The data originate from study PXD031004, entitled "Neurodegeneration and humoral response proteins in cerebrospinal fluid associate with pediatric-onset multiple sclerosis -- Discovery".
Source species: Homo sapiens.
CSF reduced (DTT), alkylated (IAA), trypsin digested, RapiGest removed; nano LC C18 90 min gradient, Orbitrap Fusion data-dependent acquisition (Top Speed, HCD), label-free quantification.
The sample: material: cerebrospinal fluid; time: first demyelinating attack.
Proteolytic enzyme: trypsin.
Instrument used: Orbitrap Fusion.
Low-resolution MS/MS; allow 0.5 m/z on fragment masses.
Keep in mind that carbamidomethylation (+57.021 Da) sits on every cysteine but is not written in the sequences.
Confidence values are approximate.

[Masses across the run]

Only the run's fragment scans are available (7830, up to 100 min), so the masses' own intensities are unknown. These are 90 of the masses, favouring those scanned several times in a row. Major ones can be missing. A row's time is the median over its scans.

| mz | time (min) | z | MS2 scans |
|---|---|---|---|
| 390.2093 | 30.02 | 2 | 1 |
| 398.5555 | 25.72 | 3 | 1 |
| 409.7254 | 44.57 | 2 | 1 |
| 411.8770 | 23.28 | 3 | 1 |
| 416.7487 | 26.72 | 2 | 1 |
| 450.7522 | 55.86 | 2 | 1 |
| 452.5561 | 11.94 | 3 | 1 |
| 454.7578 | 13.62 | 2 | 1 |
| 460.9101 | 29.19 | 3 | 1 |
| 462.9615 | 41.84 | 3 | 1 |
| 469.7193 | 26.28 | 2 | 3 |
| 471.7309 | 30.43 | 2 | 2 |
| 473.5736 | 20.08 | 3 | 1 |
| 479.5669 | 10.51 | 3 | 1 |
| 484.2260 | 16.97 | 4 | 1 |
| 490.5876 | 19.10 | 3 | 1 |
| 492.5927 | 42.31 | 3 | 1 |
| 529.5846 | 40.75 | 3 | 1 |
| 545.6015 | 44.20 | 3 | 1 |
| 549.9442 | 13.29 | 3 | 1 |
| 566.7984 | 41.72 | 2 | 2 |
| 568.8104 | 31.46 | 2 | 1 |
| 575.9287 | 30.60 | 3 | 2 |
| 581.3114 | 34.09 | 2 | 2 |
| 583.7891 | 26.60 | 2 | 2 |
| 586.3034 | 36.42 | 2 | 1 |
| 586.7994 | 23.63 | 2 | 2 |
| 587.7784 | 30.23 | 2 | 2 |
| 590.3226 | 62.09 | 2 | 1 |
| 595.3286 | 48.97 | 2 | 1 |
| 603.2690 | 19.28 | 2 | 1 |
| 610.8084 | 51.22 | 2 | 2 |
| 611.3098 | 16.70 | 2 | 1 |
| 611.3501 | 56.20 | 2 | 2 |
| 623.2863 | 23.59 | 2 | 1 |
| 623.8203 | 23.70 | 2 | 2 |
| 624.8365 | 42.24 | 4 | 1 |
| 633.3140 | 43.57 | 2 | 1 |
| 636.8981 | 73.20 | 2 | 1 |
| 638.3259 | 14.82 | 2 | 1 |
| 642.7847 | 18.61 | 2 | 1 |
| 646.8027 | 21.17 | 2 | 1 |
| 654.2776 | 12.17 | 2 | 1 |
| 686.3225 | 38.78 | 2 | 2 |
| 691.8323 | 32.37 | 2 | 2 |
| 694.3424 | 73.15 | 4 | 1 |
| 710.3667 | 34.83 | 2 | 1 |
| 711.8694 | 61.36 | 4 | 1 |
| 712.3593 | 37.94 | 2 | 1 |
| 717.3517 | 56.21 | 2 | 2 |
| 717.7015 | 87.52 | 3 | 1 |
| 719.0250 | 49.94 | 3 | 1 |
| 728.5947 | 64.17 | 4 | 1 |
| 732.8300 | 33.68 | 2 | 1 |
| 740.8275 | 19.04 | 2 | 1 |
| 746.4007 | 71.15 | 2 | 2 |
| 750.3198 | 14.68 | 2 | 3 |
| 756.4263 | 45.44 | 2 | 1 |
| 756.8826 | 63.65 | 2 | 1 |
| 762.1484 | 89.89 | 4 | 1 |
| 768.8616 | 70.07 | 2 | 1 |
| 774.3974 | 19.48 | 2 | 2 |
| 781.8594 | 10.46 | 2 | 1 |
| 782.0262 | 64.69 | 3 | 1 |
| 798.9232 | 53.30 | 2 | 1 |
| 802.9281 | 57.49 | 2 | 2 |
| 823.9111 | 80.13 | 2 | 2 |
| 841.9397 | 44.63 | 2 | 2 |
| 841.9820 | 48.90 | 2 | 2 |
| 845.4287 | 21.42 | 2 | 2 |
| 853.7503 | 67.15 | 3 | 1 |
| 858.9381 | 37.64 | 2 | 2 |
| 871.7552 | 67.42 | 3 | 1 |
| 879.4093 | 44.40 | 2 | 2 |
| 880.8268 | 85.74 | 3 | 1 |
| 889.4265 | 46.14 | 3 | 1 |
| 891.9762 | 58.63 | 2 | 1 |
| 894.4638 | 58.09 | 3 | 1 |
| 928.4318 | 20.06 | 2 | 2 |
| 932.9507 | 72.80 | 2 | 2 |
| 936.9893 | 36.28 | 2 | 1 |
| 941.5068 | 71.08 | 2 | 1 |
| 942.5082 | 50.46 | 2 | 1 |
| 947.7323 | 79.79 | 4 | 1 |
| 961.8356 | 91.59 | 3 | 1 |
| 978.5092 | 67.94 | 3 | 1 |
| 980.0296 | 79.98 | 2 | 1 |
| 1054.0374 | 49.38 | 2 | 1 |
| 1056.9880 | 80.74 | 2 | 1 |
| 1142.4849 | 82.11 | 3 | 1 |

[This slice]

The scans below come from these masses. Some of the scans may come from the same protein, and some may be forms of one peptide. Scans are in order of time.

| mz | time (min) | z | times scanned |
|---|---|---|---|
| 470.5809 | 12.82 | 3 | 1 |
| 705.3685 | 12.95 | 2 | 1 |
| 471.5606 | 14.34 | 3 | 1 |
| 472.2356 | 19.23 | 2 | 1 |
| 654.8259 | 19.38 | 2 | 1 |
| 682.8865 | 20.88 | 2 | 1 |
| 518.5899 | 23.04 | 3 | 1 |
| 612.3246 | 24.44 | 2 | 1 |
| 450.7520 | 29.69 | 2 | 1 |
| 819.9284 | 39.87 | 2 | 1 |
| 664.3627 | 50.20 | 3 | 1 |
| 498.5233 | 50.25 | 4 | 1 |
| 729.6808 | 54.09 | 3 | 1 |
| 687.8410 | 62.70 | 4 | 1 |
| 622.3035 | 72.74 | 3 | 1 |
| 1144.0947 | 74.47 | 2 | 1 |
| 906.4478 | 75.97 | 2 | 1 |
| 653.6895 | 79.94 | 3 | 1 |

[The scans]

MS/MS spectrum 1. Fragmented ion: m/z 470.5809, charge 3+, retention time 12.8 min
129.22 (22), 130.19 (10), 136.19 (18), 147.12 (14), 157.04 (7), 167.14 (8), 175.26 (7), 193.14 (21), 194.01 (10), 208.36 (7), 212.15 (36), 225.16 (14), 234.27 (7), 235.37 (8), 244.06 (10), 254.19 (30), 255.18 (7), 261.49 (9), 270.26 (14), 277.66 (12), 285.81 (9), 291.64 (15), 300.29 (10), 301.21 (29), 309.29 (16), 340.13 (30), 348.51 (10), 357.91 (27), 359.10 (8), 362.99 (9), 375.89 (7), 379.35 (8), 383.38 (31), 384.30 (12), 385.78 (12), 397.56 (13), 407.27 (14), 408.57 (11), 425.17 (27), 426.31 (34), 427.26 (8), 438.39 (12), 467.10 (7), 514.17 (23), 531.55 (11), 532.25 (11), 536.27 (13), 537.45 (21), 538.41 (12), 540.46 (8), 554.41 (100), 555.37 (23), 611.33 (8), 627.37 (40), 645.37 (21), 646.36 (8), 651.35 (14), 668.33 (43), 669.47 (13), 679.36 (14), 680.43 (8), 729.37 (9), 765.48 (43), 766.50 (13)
Assignments: 147.12 y1 +K; 301.21 y3 +PG; 554.41 y5 +PR; 668.33 y6 +N; 765.48 y7 +P; 383.38 y7++; 532.25 b5; 645.37 b6 +L; 340.13 b3-H2O; 193.14 a2; 136.19 immonium Y; 646.36 b6 isotope; 669.47 y6 isotope; 766.50 y7 isotope
Best candidate: GYHSSLPNPRPGK, probability 99%
Protein: Semaphorin-7A (SEMA7A, O75326)

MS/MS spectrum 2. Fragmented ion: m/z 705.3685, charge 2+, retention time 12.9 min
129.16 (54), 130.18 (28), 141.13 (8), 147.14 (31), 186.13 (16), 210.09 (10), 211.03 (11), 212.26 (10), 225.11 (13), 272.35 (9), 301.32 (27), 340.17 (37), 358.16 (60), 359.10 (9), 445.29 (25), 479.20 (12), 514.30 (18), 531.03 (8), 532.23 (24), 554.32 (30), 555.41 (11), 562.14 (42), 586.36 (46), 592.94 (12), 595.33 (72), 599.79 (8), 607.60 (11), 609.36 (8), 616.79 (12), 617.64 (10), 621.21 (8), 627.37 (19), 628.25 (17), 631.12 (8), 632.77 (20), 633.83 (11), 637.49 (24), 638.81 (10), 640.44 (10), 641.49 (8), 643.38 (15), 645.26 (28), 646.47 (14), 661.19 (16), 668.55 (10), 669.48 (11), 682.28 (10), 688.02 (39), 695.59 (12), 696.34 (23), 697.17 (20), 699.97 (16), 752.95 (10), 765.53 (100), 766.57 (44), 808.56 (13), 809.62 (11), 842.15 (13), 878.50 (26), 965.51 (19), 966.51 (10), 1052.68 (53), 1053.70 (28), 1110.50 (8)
The same neutral mass as scan 1, in a different charge state and at about the same time. The peaks in common include scan 1's b5, b6, y1, y3, y5, y6 and y7.
Assignments: 147.14 y1 +K; 301.32 y3 +PG; 554.32 y5 +PR; 668.55 y6 +N; 765.53 y7 +P; 878.50 y8 +L; 965.51 y9 +S; 1052.68 y10 +S; 595.33 y11++ +H; 358.16 b3 +GYH; 445.29 b4 +S; 532.23 b5 +S; 645.26 b6 +L; 129.16 y1-H2O; 186.13 y2-H2O; 340.17 b3-H2O; 514.30 b5-H2O; 627.37 b6-H2O; 696.34 precursor-H2O++; 359.10 b3 isotope; 555.41 y5 isotope; 766.57 y7 isotope; 966.51 y9 isotope; 1053.70 y10 isotope
Best candidate: GYHSSLPNPRPGK, probability 99%
Protein: Semaphorin-7A (SEMA7A, O75326)

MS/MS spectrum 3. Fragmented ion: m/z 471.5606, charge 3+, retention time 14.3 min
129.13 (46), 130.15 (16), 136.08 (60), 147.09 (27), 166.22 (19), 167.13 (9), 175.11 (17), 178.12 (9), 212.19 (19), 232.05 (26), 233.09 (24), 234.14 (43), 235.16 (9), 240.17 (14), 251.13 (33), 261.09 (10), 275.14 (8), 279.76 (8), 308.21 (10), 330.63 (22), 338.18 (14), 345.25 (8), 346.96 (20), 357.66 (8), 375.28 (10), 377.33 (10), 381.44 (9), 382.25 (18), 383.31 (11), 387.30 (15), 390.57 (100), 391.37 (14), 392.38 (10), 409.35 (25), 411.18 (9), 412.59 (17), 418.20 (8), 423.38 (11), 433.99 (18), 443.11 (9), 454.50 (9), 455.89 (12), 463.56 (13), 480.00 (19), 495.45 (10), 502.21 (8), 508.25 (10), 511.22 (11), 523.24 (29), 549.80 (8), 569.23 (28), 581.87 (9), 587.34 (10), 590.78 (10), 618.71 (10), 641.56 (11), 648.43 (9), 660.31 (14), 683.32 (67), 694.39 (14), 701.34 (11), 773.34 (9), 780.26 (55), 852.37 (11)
Assignments: 147.09 y1 +K; 234.14 y2 +S; 523.24 y4 +CE; 660.31 y5 +H; 330.63 y5++; 773.34 y6 +L; 387.30 y6++; 508.25 y8++ +LE; 581.87 y9++ +M[+15.9949]; 251.13 b2 +LH; 511.22 b4 +M[+15.9949]L; 377.33 b6++ +EL; 129.13 y1-H2O; 345.25 y3-H2O
Best candidate: LHM[+15.9949]LELHCESK, probability 99%
Protein: Neural cell adhesion molecule L1-like protein (CHL1, O00533)

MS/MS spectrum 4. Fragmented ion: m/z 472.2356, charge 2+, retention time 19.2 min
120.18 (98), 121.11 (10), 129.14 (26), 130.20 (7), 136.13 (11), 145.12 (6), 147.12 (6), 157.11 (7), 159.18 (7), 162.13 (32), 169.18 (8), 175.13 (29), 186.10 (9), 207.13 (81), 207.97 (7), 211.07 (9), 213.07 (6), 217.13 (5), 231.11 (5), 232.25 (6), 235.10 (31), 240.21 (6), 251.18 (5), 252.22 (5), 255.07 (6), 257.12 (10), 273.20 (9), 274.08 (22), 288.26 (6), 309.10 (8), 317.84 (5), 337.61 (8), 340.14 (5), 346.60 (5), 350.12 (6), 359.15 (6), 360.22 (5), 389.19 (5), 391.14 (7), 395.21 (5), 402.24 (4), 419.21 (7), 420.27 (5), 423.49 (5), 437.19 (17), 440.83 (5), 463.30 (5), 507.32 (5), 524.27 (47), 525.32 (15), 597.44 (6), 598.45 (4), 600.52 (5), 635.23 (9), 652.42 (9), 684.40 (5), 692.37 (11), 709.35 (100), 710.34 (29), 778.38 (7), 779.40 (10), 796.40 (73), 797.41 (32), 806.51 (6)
Assignments: 175.13 y1 +R; 437.19 y3 +YV; 524.27 y4 +S; 652.42 y5 +Q; 709.35 y6 +G; 796.40 y7 +S; 235.10 b2 +FS; 157.11 y1-H2O; 257.12 y2-NH3; 419.21 y3-H2O; 635.23 y5-NH3; 692.37 y6-NH3; 778.38 y7-H2O; 779.40 y7-NH3; 217.13 b2-H2O; 402.24 b4-H2O; 207.13 a2; 274.08 b3-H2O or y2; 136.13 immonium Y; 525.32 y4 isotope; 710.34 y6 isotope; 797.41 y7 isotope
Best candidate: FSGQSYVR, probability 99%
Protein: Protocadherin Fat 2 (FAT2, Q9NYQ8)

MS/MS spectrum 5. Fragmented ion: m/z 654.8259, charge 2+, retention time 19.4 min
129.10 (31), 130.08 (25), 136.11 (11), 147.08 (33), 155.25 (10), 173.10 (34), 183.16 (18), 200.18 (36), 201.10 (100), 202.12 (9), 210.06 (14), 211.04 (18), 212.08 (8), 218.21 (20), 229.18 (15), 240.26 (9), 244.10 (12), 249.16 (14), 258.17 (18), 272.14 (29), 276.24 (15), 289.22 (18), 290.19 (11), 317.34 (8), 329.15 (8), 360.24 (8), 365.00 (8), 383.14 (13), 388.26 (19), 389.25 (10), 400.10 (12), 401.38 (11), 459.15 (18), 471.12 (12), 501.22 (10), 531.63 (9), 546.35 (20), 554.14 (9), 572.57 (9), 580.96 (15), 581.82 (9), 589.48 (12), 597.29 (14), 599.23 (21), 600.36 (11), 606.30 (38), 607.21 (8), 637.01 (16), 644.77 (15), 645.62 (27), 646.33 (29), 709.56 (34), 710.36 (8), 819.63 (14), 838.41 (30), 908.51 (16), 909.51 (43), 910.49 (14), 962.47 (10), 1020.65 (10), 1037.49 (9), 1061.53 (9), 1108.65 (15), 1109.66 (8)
Assignments: 272.14 y2 +PR; 329.15 y3 +G; 400.10 y4 +A; 471.12 y5 +A; 276.24 b2 +QF; 838.41 b6; 909.51 b7 +A; 1037.49 b9 +AG; 383.14 y4-NH3; 258.17 b2-H2O; 962.47 b8-H2O; 136.11 immonium Y; 910.49 b7 isotope
Best candidate: QFRYQDAAGPR, probability 85%
Protein: SCAN domain-containing protein 1 (SCAND1, P57086)

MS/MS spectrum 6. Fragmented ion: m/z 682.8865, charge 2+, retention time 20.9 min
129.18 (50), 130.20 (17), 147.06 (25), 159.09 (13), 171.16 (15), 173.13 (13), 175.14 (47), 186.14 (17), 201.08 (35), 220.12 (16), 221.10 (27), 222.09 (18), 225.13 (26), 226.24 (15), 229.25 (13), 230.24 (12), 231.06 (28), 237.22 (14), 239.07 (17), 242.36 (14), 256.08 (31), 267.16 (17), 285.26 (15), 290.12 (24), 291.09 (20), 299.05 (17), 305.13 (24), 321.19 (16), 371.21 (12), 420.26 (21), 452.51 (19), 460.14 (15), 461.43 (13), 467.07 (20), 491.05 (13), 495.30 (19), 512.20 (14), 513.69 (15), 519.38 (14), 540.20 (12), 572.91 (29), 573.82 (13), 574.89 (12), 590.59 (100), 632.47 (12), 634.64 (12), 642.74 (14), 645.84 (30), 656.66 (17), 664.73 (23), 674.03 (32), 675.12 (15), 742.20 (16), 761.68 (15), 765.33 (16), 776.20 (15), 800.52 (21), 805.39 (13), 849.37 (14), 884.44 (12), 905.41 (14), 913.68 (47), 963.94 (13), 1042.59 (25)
Assignments: 175.14 y1 +R; 290.12 y2 +D; 460.14 y4 +AV; 800.52 y7 +QVL; 913.68 y8 +L; 1042.59 y9 +E; 590.59 y10++ +H; 186.14 b2 +GK; 371.21 y3-H2O; 305.13 b3-H2O; 674.03 precursor-H2O++
Best candidate: GKHELQVLAVDR, probability 99%
Protein: Protocadherin Fat 2 (FAT2, Q9NYQ8)

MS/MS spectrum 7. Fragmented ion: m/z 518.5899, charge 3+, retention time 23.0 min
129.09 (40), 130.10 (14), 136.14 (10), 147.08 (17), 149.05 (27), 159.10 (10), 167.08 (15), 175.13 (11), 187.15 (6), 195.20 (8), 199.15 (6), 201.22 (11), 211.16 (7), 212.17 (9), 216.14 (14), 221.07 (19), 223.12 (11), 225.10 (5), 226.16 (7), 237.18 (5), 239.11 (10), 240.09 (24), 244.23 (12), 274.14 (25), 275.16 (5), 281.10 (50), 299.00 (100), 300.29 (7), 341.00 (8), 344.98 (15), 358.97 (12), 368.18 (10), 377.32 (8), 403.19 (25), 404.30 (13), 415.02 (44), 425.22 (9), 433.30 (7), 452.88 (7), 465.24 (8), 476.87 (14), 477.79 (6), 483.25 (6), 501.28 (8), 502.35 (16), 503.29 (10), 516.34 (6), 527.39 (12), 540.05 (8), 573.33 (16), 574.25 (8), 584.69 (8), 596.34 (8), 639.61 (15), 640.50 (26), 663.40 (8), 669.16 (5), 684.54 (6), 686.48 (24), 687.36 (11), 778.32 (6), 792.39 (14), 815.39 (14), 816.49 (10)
Assignments: 175.13 y1 +R; 274.14 y2 +V; 403.19 y3 +E; 502.35 y4 +V; 573.33 y5 +A; 686.48 y6 +L; 815.39 y7 +E; 476.87 y8++ +H; 527.39 y9++ +T; 584.69 y10++ +D; 501.28 b4; 240.09 b2-H2O; 368.18 b3-H2O; 483.25 b4-H2O; 687.36 y6 isotope
Best candidate: EQQDTHELAVEVR, probability 99%
Protein: Protocadherin Fat 2 (FAT2, Q9NYQ8)

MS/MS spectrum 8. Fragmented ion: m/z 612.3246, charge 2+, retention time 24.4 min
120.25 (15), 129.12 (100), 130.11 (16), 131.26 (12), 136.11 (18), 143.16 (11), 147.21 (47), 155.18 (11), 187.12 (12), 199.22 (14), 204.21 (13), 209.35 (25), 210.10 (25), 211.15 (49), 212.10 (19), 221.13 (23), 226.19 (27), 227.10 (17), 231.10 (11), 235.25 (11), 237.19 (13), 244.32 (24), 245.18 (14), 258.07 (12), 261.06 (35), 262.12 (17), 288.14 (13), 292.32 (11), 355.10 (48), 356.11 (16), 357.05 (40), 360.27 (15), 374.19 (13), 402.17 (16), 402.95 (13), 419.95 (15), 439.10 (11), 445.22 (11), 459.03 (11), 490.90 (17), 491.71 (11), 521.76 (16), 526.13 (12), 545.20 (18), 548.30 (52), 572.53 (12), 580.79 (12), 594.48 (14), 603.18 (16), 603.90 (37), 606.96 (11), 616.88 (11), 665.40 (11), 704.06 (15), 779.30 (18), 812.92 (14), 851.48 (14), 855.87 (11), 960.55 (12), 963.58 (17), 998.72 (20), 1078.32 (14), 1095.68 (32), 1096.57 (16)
Assignments: 147.21 y1 +K; 261.06 y2 +N; 374.19 y3 +L; 445.22 y4 +A; 851.48 y7 +DYQ; 998.72 y8 +F; 1095.68 y9 +P; 548.30 y9++; 226.19 b2 +KP; 779.30 b6; 963.58 b8 +AL; 129.12 y1-H2O; 355.10 b3-H2O; 120.25 immonium F; 136.11 immonium Y; 356.11 b3-H2O isotope; 1096.57 y9 isotope
Best candidate: KPFDYQALNK, probability 99%
Protein: Protocadherin Fat 2 (FAT2, Q9NYQ8)

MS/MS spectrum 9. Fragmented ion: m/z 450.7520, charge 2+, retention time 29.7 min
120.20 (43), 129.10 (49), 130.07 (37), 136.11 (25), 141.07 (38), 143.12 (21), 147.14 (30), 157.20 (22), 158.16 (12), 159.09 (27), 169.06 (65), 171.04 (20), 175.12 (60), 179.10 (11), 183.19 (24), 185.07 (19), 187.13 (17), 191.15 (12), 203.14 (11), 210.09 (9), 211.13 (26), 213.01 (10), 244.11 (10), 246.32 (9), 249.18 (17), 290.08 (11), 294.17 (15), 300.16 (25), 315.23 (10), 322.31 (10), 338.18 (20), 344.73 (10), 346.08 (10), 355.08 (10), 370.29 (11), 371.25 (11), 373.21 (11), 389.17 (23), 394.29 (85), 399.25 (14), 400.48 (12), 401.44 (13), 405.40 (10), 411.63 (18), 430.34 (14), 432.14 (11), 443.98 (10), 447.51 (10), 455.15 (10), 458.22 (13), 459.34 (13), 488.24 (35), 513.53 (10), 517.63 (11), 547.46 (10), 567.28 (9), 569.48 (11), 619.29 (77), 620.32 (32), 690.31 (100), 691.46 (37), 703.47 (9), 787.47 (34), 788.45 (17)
Assignments: 175.12 y1 +R; 290.08 y2 +D; 389.17 y3 +V; 488.24 y4 +V; 619.29 y5 +M; 690.31 y6 +A; 787.47 y7 +P; 394.29 y7++; 211.13 b2 +IP; 183.19 a2; 620.32 y5 isotope; 691.46 y6 isotope; 788.45 y7 isotope
Best candidate: IPAMVVDR, probability 99%
Protein: Growth/differentiation factor 8 (MSTN, O14793)

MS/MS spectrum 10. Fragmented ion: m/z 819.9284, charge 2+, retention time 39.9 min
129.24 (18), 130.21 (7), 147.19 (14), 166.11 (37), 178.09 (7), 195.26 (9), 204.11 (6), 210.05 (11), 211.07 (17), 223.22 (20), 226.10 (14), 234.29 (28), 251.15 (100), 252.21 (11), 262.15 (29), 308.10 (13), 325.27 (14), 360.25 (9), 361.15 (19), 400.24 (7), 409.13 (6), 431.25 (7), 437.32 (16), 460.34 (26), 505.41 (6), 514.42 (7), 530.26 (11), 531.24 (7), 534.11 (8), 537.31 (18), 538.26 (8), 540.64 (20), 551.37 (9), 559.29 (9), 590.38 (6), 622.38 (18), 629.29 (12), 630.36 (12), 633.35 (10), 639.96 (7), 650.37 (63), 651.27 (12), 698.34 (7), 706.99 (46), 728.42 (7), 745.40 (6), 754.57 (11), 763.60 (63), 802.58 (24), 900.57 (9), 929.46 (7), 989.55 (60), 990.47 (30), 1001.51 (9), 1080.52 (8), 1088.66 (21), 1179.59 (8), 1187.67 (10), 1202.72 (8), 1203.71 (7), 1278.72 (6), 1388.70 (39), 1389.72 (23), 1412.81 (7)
Assignments: 147.19 y1 +K; 204.11 y2 +G; 360.25 y4 +GV; 630.36 y7 +GVN; 1080.52 y10 +MRY; 540.64 y10++; 1179.59 y11 +V; 590.38 y11++; 460.34 b4; 559.29 b5 +V; 505.41 b8++ +MRY; 129.24 y1-H2O
Best candidate: QLAM[+15.9949]VMRYGVNGVGK, probability 90%
Protein: Glia-derived nexin (SERPINE2, P07093)

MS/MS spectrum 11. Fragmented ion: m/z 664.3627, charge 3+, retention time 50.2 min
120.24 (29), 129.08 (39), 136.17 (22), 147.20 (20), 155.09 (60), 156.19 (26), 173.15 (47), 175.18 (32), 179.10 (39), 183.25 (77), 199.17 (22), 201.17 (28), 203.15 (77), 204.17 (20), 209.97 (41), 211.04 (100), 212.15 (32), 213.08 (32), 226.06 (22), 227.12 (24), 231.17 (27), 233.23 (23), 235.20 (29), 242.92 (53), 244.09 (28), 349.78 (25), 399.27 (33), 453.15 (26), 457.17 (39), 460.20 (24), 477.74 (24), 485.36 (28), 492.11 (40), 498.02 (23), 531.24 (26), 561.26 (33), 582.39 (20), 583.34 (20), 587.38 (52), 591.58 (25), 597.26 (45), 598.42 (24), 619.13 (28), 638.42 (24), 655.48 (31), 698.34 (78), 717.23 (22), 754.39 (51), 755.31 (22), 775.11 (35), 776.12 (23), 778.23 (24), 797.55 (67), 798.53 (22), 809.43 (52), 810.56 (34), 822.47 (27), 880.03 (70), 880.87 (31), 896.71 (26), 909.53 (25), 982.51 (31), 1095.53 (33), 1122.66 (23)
Assignments: 175.18 y1 +R; 597.26 y5; 698.34 y6 +T; 349.78 y6++; 797.55 y7 +V; 754.39 y14++; 822.47 y15++ +H; 235.20 b2 +FS; 485.36 b4 +LH; 582.39 b5 +P; 982.51 b9; 492.11 b9++; 1095.53 b10 +L; 638.42 b12-H2O++; 798.53 y7 isotope
Best candidate: FSLHPLTGELVVTGHLDR, probability 99%
Protein: Protocadherin Fat 2 (FAT2, Q9NYQ8)

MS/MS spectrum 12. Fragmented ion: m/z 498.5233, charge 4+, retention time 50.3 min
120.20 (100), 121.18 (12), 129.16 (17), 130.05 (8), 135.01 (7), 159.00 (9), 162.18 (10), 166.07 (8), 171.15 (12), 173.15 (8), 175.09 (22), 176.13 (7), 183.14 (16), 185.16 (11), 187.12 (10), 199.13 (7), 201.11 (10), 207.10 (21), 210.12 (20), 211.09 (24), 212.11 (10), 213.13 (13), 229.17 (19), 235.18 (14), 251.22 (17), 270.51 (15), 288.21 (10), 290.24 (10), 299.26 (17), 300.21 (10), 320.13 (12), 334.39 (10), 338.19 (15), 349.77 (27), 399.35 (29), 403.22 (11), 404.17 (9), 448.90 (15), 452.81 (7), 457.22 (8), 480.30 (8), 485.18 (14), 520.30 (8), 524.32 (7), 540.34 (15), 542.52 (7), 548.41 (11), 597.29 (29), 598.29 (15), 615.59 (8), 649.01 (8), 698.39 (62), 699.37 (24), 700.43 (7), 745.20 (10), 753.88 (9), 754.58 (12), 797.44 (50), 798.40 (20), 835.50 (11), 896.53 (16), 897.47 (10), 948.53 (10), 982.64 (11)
Same neutral mass as scan 11, at another charge and at about the same time. Recurring here: that scan's b2, b4, b9, y1, y5, y6, y6++ and y7.
Assignments: 175.09 y1 +R; 290.24 y2 +D; 403.22 y3 +L; 540.34 y4 +H; 597.29 y5 +G; 299.26 y5++; 698.39 y6 +T; 349.77 y6++; 797.44 y7 +V; 896.53 y8 +V; 448.90 y8++; 649.01 y12++; 753.88 y14++ +PL; 235.18 b2 +FS; 485.18 b4 +LH; 982.64 b9; 548.41 b10++ +L; 835.50 b8-H2O; 207.10 a2; 320.13 a3; 457.22 a4; 120.20 immonium F; 598.29 y5 isotope; 699.37 y6 isotope; 798.40 y7 isotope; 897.47 y8 isotope
Best candidate: FSLHPLTGELVVTGHLDR, probability 99%
Protein: Protocadherin Fat 2 (FAT2, Q9NYQ8)

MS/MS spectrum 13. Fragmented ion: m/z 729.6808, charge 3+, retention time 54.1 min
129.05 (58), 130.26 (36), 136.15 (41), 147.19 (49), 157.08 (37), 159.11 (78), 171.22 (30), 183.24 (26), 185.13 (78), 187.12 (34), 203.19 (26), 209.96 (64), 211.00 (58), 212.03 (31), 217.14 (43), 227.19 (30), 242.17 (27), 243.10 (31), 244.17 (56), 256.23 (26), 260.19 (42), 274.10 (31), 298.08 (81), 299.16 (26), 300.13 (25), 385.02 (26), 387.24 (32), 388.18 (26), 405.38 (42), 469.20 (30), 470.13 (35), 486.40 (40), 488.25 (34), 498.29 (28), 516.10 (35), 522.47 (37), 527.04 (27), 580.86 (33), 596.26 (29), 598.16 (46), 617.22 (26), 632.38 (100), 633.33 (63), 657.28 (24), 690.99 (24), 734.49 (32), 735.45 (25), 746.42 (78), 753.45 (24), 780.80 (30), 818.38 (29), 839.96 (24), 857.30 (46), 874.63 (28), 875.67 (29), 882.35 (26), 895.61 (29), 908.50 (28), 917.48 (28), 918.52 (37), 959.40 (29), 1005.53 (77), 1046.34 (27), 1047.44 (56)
Assignments: 147.19 y1 +K; 260.19 y2 +I; 632.38 y5 +PQF; 746.42 y6 +N; 874.63 y7 +Q; 1005.53 y8 +M; 187.12 b2 +GE; 274.10 b3 +S; 657.28 b12++; 242.17 y2-H2O; 498.29 b5-H2O; 159.11 a2; 136.15 immonium Y
Best candidate: GESELYTSDTVMQNPQFIK, probability 99%
Protein: Semaphorin-7A (SEMA7A, O75326)

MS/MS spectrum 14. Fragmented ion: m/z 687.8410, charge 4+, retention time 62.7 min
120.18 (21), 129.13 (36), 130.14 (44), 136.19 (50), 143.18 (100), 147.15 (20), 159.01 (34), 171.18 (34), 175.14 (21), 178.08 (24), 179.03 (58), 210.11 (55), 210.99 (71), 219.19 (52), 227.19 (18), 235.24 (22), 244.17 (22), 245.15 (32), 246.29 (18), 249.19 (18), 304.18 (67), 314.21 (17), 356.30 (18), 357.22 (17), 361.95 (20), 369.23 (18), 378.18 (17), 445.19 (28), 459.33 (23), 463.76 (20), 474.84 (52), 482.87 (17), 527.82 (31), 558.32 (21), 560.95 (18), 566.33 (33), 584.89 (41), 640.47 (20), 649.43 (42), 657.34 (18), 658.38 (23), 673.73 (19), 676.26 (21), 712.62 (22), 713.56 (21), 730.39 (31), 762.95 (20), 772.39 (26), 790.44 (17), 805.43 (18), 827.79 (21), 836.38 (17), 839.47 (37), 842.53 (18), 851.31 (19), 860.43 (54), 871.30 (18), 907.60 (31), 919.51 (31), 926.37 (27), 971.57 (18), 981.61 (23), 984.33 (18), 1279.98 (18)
Assignments: 175.14 y1 +R; 304.18 y2 +E; 210.11 y3++ +D; 676.26 y5 +EQ; 926.37 y7 +HI; 463.76 y7++; 584.89 y9++ +LE; 649.43 y10++ +E; 762.95 y12++ +NI; 836.38 y13++ +M[+15.9949]; 558.32 y13+++; 860.43 y20+++; 171.18 b2 +GL; 658.38 y5-H2O; 772.39 y6-NH3; 971.57 b16-H2O++; 143.18 a2; 136.19 immonium Y; 159.01 immonium W
Best candidate: GLPPLHIYWM[+15.9949]NIELEHIEQDER, probability 99%
Protein: Neural cell adhesion molecule L1-like protein (CHL1, O00533)

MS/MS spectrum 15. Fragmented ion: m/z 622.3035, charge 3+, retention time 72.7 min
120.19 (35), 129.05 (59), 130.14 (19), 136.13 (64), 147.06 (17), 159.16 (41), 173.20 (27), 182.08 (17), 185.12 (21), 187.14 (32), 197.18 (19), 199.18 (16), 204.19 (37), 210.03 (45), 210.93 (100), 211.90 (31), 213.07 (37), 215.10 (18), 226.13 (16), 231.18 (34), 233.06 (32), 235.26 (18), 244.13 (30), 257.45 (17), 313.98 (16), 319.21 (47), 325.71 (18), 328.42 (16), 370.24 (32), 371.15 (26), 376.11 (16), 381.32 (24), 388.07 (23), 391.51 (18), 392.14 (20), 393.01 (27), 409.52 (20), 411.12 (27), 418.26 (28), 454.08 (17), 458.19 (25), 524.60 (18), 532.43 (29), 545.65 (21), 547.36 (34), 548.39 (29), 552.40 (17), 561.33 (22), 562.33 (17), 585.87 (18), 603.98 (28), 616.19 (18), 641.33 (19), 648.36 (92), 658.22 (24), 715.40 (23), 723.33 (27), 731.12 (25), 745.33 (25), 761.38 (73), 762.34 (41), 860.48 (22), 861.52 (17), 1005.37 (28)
Assignments: 147.06 y1 +K; 204.19 y2 +G; 319.21 y3 +D; 418.26 y4 +V; 547.36 y5 +E; 648.36 y6 +T; 761.38 y7 +L; 381.32 y7++; 860.48 y8 +V; 173.20 b2 +GD; 745.33 b7; 1005.37 b9 +PY; 129.05 y1-H2O; 187.14 y2-NH3; 715.40 b13-H2O++; 136.13 immonium Y; 159.16 immonium W; 762.34 y7 isotope
Best candidate: GDGWLTDPYVLTEVDGK, probability 99%
Protein: Beta-Ala-His dipeptidase (CNDP1, Q96KN2)

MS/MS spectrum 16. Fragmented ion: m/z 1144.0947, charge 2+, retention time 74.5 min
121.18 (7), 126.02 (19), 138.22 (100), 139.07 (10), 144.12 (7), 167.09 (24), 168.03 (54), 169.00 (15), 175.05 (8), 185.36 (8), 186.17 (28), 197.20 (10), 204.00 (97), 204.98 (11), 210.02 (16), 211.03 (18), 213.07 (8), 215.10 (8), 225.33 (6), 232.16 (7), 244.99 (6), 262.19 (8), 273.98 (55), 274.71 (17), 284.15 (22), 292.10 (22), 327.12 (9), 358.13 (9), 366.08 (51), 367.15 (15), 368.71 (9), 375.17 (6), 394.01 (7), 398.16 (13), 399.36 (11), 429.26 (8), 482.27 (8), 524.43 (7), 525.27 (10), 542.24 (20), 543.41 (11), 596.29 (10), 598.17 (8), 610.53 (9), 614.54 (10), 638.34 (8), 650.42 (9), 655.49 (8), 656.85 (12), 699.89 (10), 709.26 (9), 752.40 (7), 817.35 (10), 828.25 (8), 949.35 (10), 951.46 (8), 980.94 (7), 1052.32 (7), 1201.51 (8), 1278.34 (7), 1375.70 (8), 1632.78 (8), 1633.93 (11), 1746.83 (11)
Assignments: 596.29 y6; 951.46 y9 +IEI; 1375.70 y13; 1632.78 y15 +AW; 817.35 y15++; 1052.32 y20++; 185.36 b2 +AL; 542.24 b6; 655.49 b7 +I; 358.13 y4-H2O; 167.09 b2-H2O; 524.43 b6-H2O; 525.27 b6-NH3; 638.34 b7-NH3; 709.26 y7 or b8-NH3
Best candidate: ALSGNVIAWAESHIEIYGGATK, probability 90%
Protein: Neuronal pentraxin-1 (NPTX1, Q15818)

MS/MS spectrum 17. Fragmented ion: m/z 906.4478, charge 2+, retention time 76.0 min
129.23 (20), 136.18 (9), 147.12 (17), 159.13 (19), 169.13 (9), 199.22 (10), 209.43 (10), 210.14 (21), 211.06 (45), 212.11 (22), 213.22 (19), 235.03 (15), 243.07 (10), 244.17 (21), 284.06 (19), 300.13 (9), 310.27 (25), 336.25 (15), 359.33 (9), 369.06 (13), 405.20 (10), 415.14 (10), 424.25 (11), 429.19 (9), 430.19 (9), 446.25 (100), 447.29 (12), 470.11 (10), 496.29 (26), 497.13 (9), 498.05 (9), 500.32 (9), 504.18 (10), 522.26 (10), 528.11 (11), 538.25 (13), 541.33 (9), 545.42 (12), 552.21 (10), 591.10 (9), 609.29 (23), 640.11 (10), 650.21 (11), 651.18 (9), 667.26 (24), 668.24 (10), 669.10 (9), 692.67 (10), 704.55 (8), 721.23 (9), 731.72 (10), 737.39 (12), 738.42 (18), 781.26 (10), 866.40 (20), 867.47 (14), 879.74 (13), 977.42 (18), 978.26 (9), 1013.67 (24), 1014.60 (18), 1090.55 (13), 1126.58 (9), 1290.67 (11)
Assignments: 147.12 y1 +K; 446.25 y4 +PSD; 545.42 y5 +V; 977.42 y9; 1090.55 y10 +I; 1290.67 y12 +SI; 235.03 b2 +YA; 336.25 b3 +T; 522.26 b4 +W; 609.29 b5 +S; 244.17 y2-H2O; 429.19 y4-NH3; 504.18 b4-H2O; 159.13 immonium W; 447.29 y4 isotope; 978.26 y9 isotope
Best candidate: YATWSIIMDSVVPSDK, probability 99%
Protein: Fibroblast growth factor receptor 1 (FGFR1, P11362)

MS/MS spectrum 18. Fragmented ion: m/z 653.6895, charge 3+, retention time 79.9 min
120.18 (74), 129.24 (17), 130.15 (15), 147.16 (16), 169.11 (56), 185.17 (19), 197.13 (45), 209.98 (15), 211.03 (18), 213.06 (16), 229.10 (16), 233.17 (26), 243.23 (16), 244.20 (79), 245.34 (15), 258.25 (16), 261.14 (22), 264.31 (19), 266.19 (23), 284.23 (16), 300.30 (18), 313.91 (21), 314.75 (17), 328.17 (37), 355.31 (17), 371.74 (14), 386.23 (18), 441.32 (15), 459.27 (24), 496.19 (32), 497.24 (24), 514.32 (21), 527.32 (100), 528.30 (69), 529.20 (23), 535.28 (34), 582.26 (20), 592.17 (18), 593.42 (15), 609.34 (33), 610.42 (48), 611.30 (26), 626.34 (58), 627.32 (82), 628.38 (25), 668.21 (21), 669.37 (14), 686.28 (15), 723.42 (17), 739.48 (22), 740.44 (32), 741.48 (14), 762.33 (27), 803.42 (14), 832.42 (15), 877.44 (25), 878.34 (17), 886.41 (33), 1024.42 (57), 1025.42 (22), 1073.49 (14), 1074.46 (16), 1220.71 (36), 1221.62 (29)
Assignments: 147.16 y1 +K; 244.20 y2 +P; 527.32 y5 +PSV; 264.31 y5++; 626.34 y6 +V; 313.91 y6++; 739.48 y7 +I; 886.41 y8 +F; 284.23 b3 +LGI; 355.31 b4 +A; 1073.49 b10; 1220.71 b11 +F; 609.34 y6-NH3; 266.19 b3-H2O; 120.18 immonium F; 1221.62 b11 isotope
Best candidate: LGIAMSEEIEFIVPSVPK, probability 90%
Protein: Neural cell adhesion molecule L1-like protein (CHL1, O00533)

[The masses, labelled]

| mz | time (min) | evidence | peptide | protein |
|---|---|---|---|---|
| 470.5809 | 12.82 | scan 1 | GYHSSLPNPRPGK | SEMA7A |
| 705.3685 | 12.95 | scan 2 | GYHSSLPNPRPGK | SEMA7A |
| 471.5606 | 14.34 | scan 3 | LHM[+15.9949]LELHCESK | CHL1 |
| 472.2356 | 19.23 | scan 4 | FSGQSYVR | FAT2 |
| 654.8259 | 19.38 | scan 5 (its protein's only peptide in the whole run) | QFRYQDAAGPR | SCAND1 (rests on one peptide) |
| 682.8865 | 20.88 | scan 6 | GKHELQVLAVDR | FAT2 |
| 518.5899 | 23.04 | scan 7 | EQQDTHELAVEVR | FAT2 |
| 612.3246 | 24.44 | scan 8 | KPFDYQALNK | FAT2 |
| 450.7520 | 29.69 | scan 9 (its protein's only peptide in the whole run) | IPAMVVDR | MSTN (rests on one peptide) |
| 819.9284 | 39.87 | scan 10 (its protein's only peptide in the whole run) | QLAM[+15.9949]VMRYGVNGVGK | SERPINE2 (rests on one peptide) |
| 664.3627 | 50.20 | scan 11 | FSLHPLTGELVVTGHLDR | FAT2 |
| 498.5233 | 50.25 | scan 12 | FSLHPLTGELVVTGHLDR | FAT2 |
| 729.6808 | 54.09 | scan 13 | GESELYTSDTVMQNPQFIK | SEMA7A |
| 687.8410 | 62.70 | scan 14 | GLPPLHIYWM[+15.9949]NIELEHIEQDER | CHL1 |
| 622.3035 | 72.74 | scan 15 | GDGWLTDPYVLTEVDGK | CNDP1 |
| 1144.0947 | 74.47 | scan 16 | ALSGNVIAWAESHIEIYGGATK | NPTX1 |
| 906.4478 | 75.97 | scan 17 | YATWSIIMDSVVPSDK | FGFR1 |
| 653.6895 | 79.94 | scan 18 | LGIAMSEEIEFIVPSVPK | CHL1 |

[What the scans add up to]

- Scans 1, 2 and 13: 2 peptides of Semaphorin-7A (SEMA7A, O75326). These scans cover residues 208-226 and 353-365 of its 666 residues.
- Scans 3, 14 and 18: 3 peptides of Neural cell adhesion molecule L1-like protein (CHL1, O00533). These scans cover residues 115-132, 158-179 and 529-539 of its 1208 residues.
- Scans 4, 6, 7, 8, 11 and 12: 5 peptides of Protocadherin Fat 2 (FAT2, Q9NYQ8). These scans cover residues 215-226, 866-883, 2031-2043, 2129-2138 and 3778-3785 of its 4349 residues.